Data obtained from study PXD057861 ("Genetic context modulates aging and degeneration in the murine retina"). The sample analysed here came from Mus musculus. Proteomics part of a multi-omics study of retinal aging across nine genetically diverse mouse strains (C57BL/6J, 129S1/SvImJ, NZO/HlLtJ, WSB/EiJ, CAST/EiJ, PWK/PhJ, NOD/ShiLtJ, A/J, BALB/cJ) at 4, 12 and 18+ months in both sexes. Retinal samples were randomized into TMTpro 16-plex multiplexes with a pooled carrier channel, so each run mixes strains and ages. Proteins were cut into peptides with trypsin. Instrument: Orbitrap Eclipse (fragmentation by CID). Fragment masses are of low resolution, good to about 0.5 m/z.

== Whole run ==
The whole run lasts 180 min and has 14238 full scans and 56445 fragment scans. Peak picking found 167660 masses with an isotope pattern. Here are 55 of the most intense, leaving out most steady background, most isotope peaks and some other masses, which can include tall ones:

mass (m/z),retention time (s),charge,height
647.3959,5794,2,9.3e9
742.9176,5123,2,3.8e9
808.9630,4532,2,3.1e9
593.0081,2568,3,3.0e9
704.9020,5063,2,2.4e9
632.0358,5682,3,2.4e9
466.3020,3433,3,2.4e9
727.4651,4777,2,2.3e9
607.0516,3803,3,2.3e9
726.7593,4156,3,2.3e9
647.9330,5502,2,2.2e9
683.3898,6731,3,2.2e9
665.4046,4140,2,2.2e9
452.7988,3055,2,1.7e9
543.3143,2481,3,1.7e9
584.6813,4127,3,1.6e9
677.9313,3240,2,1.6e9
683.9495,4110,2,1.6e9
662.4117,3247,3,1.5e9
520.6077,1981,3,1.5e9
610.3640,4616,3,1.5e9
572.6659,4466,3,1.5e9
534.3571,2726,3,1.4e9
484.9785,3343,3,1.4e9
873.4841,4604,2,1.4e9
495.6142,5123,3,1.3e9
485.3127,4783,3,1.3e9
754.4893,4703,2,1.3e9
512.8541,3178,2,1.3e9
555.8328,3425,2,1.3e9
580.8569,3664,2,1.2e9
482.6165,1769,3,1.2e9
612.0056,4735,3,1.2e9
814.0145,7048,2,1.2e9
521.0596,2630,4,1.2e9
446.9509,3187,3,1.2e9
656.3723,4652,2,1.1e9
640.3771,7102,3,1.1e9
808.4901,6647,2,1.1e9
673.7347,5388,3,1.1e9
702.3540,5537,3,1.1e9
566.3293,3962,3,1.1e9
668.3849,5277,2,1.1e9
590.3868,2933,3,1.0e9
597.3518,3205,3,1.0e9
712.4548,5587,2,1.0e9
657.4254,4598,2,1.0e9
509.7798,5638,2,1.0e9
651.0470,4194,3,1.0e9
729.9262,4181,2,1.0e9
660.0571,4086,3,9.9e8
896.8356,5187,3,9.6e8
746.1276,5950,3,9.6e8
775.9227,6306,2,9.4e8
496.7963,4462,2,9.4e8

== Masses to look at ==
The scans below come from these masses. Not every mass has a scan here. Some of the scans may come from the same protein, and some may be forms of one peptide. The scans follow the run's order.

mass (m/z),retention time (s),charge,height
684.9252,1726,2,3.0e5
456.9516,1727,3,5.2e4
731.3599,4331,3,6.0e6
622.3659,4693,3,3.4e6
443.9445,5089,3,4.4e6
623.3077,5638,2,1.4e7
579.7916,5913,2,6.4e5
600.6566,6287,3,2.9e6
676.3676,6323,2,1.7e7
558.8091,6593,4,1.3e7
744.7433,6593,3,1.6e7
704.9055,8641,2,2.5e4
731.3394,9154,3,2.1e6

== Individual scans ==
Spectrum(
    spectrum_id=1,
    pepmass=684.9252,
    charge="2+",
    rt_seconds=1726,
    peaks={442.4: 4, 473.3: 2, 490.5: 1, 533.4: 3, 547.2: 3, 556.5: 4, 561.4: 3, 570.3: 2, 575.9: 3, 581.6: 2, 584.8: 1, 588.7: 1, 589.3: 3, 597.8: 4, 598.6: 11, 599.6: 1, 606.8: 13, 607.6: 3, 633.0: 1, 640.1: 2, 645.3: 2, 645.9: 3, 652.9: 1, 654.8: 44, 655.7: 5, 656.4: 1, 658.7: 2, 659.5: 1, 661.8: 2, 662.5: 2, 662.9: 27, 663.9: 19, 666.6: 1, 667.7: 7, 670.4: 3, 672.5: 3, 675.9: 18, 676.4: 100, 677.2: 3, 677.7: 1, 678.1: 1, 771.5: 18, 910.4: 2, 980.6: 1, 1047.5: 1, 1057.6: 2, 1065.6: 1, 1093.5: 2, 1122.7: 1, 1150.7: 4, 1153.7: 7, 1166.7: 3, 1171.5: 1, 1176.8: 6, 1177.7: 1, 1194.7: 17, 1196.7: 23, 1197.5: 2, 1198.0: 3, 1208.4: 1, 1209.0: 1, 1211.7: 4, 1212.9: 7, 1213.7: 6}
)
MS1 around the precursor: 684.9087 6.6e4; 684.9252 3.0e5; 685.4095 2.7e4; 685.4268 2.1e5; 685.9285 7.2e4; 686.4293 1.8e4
Ion assignments: 771.5 = y7; 675.9 = precursor-H2O++; 1194.7 = b8; 598.6 = b2; 1176.8 = b8-H2O; 442.4 = b1; 561.4 = y5; 473.3 = y4-NH3; 570.3 = a2; 599.6 = b2 iso1
What it could be:
* [+304.2071]-HRPLATITR (confidence 0.99)
Source protein: Grifin (Grifin, Q9D1U0)

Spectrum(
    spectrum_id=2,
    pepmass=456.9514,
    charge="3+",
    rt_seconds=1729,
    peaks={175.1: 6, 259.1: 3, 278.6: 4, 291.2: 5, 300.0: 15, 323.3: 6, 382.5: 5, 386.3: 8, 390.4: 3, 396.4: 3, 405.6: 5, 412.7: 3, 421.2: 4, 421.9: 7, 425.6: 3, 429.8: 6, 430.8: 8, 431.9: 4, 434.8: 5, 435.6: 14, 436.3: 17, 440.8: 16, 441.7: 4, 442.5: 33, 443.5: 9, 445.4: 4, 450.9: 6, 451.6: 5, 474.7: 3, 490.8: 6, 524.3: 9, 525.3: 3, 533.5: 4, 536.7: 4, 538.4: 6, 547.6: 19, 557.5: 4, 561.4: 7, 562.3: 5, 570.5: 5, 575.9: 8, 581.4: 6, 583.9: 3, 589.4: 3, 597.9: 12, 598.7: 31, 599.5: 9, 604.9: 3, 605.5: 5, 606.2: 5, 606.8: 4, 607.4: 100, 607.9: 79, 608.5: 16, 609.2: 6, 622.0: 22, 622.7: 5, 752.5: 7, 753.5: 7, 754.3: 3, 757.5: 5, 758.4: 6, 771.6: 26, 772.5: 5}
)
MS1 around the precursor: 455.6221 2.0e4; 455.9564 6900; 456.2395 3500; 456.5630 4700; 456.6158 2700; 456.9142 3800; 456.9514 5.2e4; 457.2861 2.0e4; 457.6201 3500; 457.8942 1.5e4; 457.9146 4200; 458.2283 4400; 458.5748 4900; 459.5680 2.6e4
The same neutral mass as scan 1, in a different charge state and at about the same time. Recurring here: that scan's b1, y5 and y7.
Ion assignments: 442.5 = b1; 771.6 = y7; 547.6 = b7++; 300.0 = b2++; 597.9 = b8++; 443.5 = b1 iso1; 386.3 = y7++; 561.4 = y5; 772.5 = y7 iso1; 570.5 = a2
What it could be:
* [+304.2071]-HRPLATITR (confidence 0.95)
Source protein: Grifin (Grifin, Q9D1U0)

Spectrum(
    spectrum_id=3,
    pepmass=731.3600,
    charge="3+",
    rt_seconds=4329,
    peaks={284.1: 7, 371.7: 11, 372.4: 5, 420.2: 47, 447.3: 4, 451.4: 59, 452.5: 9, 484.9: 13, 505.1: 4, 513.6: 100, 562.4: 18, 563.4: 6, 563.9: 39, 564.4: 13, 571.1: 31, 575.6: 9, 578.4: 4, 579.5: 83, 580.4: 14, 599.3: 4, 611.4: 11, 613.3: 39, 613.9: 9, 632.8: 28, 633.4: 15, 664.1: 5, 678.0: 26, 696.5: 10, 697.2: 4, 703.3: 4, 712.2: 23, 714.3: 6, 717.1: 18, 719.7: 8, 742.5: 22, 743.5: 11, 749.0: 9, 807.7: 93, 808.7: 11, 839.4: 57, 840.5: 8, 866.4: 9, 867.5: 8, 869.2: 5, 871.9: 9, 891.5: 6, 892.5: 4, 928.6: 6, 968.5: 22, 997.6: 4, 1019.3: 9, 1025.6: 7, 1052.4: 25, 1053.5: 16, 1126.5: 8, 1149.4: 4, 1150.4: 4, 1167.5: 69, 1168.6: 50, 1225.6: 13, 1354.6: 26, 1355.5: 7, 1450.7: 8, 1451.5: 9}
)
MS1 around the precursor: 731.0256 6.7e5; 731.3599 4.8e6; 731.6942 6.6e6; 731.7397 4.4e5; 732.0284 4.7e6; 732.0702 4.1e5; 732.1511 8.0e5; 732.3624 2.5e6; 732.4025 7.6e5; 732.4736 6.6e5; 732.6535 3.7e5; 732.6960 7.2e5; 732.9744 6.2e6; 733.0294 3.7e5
Ion assignments: 513.6 = y5++; 807.7 = b11++; 579.5 = y2; 1167.5 = b8; 451.4 = y1; 1168.6 = b8 iso1; 571.1 = y6++; 632.8 = b9++; 1052.4 = b7; 742.5 = y3; 717.1 = b10-H2O++; 1053.5 = b7 iso1; 580.4 = y2 iso1; 743.5 = y3 iso1; 371.7 = y3++; 866.4 = b5; 1451.5 = b10 iso1; 871.9 = b12++; 452.5 = y1 iso1; 1450.7 = b10; 1025.6 = y5; 928.6 = y4; 664.1 = y8++
What it could be:
* [+304.2071]-STEDEGEDPWYQK[+304.2071] (confidence 0.99)
Source protein: Retinoschisin (Rs1, Q9Z1L4)

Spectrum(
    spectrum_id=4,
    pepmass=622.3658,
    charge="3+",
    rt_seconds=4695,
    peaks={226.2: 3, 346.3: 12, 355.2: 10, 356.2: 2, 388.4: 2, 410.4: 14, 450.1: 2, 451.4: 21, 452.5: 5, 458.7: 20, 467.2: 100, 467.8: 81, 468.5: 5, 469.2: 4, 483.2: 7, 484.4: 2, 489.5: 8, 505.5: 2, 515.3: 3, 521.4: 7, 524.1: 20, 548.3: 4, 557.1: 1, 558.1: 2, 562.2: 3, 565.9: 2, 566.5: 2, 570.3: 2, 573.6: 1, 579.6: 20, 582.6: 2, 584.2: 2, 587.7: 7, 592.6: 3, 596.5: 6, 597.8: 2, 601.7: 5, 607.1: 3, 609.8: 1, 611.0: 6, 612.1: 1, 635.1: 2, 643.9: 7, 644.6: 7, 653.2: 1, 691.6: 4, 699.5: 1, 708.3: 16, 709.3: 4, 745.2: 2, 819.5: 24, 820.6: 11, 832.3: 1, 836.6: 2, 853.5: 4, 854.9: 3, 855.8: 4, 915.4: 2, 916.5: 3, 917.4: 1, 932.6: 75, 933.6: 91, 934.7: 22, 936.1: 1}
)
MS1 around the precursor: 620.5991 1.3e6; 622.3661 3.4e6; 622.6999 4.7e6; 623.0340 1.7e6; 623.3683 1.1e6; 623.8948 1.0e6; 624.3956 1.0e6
Ion assignments: 467.2 = b6++ or y5++; 933.6 = y5; 932.6 = b6; 819.5 = b5; 934.7 = y5 iso1; 451.4 = y1; 579.6 = b8++ or y2; 524.1 = y6++; 708.3 = y3 or b10++; 410.4 = b5++; 820.6 = b5 iso1; 355.2 = y3++; 489.5 = b2; 643.9 = b9++; 452.5 = y1 iso1; 592.6 = a3
What it could be:
* [+304.2071]-AIMAQLPQEQK[+304.2071] (confidence 0.99)
Source protein: Catenin alpha-1 (Ctnna1, P26231)

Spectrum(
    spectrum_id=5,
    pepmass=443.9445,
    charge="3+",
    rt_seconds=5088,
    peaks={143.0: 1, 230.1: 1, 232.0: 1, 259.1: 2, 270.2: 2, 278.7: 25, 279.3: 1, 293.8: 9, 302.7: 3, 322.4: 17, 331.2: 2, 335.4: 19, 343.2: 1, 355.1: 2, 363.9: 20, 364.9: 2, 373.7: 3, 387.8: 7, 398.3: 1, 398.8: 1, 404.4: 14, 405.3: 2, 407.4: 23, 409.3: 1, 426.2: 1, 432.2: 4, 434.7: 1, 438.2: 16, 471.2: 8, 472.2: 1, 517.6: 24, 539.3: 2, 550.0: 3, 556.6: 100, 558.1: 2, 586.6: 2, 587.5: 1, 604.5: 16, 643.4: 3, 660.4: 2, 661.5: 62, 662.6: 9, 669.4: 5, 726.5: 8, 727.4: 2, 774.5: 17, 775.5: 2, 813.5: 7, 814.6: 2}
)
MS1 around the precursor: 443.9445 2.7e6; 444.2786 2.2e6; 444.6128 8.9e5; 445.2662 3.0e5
Ion assignments: 556.6 = y5; 661.5 = b4; 278.7 = y5++; 517.6 = b2; 407.4 = y8++; 363.9 = y7++; 335.4 = y6++; 774.5 = b5; 604.5 = b3; 438.2 = precursor-H2O+++; 404.4 = b1; 662.6 = b4 iso1; 726.5 = y7; 813.5 = y8; 387.8 = b5++; 669.4 = y6; 643.4 = b4-H2O; 550.0 = b8++; 727.4 = y7 iso1; 539.3 = y5-NH3; 405.3 = b1 iso1; 775.5 = b5 iso1; 814.6 = y8 iso1
What it could be:
* [+304.2071]-VISGILT[-18.0106]QGR (confidence 0.90)
Source protein: Retinoschisin (Rs1, Q9Z1L4)

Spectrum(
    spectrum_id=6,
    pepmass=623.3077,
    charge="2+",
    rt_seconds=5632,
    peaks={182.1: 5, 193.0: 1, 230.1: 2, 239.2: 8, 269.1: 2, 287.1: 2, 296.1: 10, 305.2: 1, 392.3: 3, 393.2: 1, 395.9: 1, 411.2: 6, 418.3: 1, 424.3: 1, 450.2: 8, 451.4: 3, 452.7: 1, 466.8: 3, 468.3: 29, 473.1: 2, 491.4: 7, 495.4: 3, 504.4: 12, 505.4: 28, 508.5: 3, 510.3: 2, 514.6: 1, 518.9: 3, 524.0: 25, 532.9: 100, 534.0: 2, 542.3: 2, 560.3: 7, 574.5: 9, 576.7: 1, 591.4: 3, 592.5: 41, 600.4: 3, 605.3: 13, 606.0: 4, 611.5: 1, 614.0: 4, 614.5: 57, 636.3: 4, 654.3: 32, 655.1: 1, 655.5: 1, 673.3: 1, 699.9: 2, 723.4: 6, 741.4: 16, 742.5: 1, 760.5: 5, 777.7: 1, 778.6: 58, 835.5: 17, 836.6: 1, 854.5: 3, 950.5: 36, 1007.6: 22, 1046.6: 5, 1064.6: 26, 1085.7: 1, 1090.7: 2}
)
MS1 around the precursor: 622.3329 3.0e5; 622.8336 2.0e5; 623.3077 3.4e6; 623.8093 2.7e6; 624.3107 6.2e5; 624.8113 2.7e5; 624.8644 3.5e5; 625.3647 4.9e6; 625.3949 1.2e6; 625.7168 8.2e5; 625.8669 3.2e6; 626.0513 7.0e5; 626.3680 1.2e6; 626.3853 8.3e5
Ion assignments: 778.6 = b4; 614.5 = precursor-H2O++; 592.5 = b3; 950.5 = b6; 654.3 = y6; 468.3 = y5; 505.4 = b2; 1064.6 = b8; 1007.6 = b7; 835.5 = b5; 741.4 = y7; 296.1 = y3; 574.5 = b3-H2O; 239.2 = y2; 450.2 = y5-H2O; 411.2 = y4; 723.4 = y7-H2O; 1046.6 = b8-H2O; 760.5 = b4-H2O; 182.1 = y1; 636.3 = y6-H2O; 854.5 = y8; 392.3 = b1; 742.5 = y7 iso1; 836.6 = b5 iso1
What it could be:
* [+304.2071]-SLSWGDGGY (confidence 0.99)
Source protein: Grifin (Grifin, Q9D1U0)

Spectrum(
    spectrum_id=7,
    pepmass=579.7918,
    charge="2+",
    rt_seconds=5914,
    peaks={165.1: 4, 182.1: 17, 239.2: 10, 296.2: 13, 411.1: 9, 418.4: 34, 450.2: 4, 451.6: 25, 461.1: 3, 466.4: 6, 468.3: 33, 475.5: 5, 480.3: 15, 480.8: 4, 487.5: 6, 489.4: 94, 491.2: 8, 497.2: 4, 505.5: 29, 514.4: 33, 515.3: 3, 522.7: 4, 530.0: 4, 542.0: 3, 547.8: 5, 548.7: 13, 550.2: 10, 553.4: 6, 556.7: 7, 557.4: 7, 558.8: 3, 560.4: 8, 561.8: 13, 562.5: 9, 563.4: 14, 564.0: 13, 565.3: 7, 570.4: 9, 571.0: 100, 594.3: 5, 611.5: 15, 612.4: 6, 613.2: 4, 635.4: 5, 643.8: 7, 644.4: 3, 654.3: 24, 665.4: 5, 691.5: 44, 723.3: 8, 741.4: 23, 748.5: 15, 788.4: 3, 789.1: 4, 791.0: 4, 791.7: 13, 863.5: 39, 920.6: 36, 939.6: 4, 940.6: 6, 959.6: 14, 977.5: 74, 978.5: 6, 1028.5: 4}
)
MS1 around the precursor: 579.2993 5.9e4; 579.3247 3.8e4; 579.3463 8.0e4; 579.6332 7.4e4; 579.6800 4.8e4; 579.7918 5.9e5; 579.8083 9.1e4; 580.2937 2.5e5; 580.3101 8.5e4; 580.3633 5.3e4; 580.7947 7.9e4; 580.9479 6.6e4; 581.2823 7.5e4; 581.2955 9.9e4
Compared with scan 6, the neutral mass is about 87.03 Da lighter. Shared peaks include that scan's y1, y2, y3, y4, y5, y6 and y7. Moved by the same mass: scan 6's b2 to 418.4 (b1 here), b3 to 505.5 (b2 here), b4 to 691.5 (b3 here), b5 to 748.5 (b4 here), b6 to 863.5 (b5 here).
Ion assignments: 571.0 = precursor-H2O++; 977.5 = b7; 691.5 = b3; 863.5 = b5; 920.6 = b6; 418.4 = b1; 468.3 = y5; 505.5 = b2; 654.3 = y6; 741.4 = y7; 182.1 = y1; 748.5 = b4; 959.6 = b7-H2O; 296.2 = y3; 239.2 = y2; 411.1 = y4; 723.3 = y7-H2O; 487.5 = b2-H2O; 978.5 = b7 iso1; 450.2 = y5-H2O; 165.1 = y1-NH3
What it could be:
* [+304.2071]-LSWGDGGY (confidence 0.99)
Source protein: Grifin (Grifin, Q9D1U0)

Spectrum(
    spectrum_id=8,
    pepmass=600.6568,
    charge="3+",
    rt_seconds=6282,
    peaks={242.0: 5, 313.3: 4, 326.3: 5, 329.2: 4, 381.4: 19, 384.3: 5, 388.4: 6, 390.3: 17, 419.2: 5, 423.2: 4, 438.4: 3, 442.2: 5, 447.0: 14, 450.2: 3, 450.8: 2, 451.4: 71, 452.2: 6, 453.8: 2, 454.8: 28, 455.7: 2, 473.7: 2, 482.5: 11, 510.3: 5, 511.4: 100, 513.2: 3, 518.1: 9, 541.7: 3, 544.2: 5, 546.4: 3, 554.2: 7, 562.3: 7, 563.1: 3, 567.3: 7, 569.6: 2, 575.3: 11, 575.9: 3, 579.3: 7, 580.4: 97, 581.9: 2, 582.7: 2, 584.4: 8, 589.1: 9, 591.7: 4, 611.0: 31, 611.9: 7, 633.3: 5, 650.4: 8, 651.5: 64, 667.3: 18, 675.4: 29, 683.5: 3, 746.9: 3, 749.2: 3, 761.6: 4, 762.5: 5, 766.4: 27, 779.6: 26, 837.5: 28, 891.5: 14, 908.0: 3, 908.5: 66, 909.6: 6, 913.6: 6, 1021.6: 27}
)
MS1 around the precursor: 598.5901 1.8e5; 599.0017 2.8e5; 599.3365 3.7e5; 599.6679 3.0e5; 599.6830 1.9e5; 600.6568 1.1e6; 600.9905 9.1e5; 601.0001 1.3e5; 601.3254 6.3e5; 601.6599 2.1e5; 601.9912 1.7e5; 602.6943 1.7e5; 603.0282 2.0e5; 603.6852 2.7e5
Ion assignments: 511.4 = y6++ or b6++; 580.4 = y2; 451.4 = y1; 908.5 = y5; 651.5 = y3; 611.0 = b8++; 675.4 = b9++; 454.8 = y5++; 1021.6 = b6 or y6; 779.6 = y4 or b4; 390.3 = y4++ or b4++; 447.0 = b5++; 575.3 = b7++; 909.6 = y5 iso1; 452.2 = y1 iso1
What it could be:
* [+304.2071]-AWGC[+57.0215]LEQAEK[+304.2071] (confidence 0.99)
Source protein: Alpha-actinin-1 (Actn1, Q7TPR4)

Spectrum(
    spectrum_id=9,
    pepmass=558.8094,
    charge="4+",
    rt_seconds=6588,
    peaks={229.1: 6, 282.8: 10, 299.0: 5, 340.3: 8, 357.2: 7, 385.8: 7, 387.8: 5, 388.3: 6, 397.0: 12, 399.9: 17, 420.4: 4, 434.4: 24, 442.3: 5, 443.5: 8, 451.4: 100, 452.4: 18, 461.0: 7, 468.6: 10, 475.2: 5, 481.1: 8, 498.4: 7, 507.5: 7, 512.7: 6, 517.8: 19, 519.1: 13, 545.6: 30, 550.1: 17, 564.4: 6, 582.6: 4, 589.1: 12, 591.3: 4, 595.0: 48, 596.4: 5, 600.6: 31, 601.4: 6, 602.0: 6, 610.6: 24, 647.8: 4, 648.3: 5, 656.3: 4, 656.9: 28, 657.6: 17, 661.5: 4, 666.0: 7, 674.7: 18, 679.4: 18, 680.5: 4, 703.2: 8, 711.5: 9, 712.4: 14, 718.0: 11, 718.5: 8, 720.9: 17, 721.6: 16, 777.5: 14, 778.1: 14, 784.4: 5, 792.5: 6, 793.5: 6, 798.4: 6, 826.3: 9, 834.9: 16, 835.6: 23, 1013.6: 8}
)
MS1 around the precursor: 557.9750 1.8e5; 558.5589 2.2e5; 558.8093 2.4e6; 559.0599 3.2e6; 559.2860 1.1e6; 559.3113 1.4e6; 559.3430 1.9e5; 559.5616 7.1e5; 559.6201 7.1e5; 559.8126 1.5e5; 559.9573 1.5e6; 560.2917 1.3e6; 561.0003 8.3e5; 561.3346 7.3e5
Ion assignments: 451.4 = y1; 600.6 = b7++; 656.9 = b8++; 610.6 = y7++; 517.8 = y6++; 452.4 = y1 iso1; 679.4 = y3; 674.7 = y8++; 399.9 = b4++; 720.9 = b9++; 834.9 = b11++; 777.5 = b10++; 397.0 = y4++; 718.0 = y9++; 282.8 = y2++; 711.5 = b3; 340.3 = y3++; 1013.6 = b6; 461.0 = y5++; 798.4 = b4; 564.4 = y2; 792.5 = y4; 596.4 = b2; 680.5 = y3 iso1
What it could be:
* [+304.2071]-YQDSSQWLQIDLK[+304.2071] (confidence 0.99)
Source protein: Retinoschisin (Rs1, Q9Z1L4)

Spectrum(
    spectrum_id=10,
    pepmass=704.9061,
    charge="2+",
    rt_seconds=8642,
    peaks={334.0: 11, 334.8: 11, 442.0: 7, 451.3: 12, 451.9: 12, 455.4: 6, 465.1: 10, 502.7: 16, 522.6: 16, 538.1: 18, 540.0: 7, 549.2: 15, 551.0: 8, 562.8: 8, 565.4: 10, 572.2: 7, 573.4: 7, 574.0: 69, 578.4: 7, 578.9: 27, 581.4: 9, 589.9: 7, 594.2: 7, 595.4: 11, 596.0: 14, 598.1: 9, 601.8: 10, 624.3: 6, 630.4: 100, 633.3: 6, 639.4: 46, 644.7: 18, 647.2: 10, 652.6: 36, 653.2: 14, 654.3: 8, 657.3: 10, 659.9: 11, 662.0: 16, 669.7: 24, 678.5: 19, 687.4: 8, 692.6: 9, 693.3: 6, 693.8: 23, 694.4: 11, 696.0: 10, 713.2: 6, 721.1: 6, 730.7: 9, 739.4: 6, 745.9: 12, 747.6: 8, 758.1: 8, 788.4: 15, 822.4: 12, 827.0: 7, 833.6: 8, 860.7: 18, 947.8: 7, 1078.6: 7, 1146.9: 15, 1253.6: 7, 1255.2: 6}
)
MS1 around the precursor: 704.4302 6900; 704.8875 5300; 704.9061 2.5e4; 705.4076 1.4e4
Ion assignments: 549.2 = y6; 334.0 = y3; 696.0 = precursor-H2O++; 747.6 = b4
What it could be:
* [+304.2071]-LESIISGAALM (confidence 0.80)
* none of these (confidence 0.20)
Source protein: Catenin alpha-1 (Ctnna1, P26231) (or a close relative), if the peptide is right

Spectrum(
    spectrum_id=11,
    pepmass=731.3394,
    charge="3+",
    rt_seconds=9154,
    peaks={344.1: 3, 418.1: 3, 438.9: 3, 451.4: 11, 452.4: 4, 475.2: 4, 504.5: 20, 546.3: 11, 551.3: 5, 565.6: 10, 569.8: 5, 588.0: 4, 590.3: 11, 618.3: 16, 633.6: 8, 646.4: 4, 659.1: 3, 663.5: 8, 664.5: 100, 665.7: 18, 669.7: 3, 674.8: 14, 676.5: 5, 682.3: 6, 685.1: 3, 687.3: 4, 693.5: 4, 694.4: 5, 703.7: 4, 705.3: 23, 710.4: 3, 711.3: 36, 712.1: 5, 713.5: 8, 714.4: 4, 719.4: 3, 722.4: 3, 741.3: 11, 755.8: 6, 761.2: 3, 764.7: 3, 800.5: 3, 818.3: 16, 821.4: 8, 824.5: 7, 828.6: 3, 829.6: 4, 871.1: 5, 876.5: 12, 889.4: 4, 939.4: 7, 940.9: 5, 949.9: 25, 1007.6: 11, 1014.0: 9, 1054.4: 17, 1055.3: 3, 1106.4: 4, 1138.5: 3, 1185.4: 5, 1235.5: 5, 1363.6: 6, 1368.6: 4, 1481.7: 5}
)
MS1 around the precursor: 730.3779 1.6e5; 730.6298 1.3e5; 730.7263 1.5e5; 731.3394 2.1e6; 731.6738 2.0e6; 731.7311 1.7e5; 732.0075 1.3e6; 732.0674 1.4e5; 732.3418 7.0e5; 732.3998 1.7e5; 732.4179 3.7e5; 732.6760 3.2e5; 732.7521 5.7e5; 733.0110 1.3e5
Ion assignments: 664.5 = b3; 711.3 = y5; 949.9 = b13++; 504.5 = b6++; 665.7 = b3 iso1; 1054.4 = y8; 618.3 = b8-H2O++; 876.5 = b5 or b12-H2O++; 741.3 = b10++; 1007.6 = b6; 565.6 = b2; 1014.0 = b14++; 821.4 = b11++; 824.5 = y6; 939.4 = y7; 1481.7 = b10; 1185.4 = y9; 551.3 = y4; 569.8 = b7++; 1368.6 = b9; 646.4 = b3-H2O; 1138.5 = b7; 685.1 = b9++; 1055.3 = y8 iso1
What it could be:
* [+304.2071]-FLVPDMMDDIC[+57.0215]QEQF (confidence 0.99)
Source protein: KH domain-containing, RNA-binding, signal transduction-associated protein 1 (Khdrbs1, Q60749)

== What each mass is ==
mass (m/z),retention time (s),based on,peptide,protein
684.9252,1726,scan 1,[+304.2071]-HRPLATITR,Grifin
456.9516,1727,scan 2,[+304.2071]-HRPLATITR,Grifin
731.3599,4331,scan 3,[+304.2071]-STEDEGEDPWYQK[+304.2071],Rs1
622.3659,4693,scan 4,[+304.2071]-AIMAQLPQEQK[+304.2071],Ctnna1
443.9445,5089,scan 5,[+304.2071]-VISGILT[-18.0106]QGR,Rs1
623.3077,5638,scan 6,[+304.2071]-SLSWGDGGY,Grifin
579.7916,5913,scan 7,[+304.2071]-LSWGDGGY,Grifin
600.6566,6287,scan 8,[+304.2071]-AWGC[+57.0215]LEQAEK[+304.2071],Actn1
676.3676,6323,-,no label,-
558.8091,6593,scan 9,[+304.2071]-YQDSSQWLQIDLK[+304.2071],Rs1
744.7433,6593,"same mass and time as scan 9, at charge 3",[+304.2071]-YQDSSQWLQIDLK[+304.2071],Rs1
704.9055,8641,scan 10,[+304.2071]-LESIISGAALM (uncertain),"Ctnna1 (or a close relative), if the peptide is right"
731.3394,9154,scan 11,[+304.2071]-FLVPDMMDDIC[+57.0215]QEQF,Khdrbs1

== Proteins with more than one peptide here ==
- Scans 1, 2, 6 and 7: 3 peptides of Grifin (Grifin, Q9D1U0). These scans cover residues 110-118 and 136-144 of its 144 residues.
- Scans 3, 5 and 9: 3 peptides of Retinoschisin (Rs1, Q9Z1L4). These scans cover residues 24-36, 116-128 and 132-141 of its 224 residues.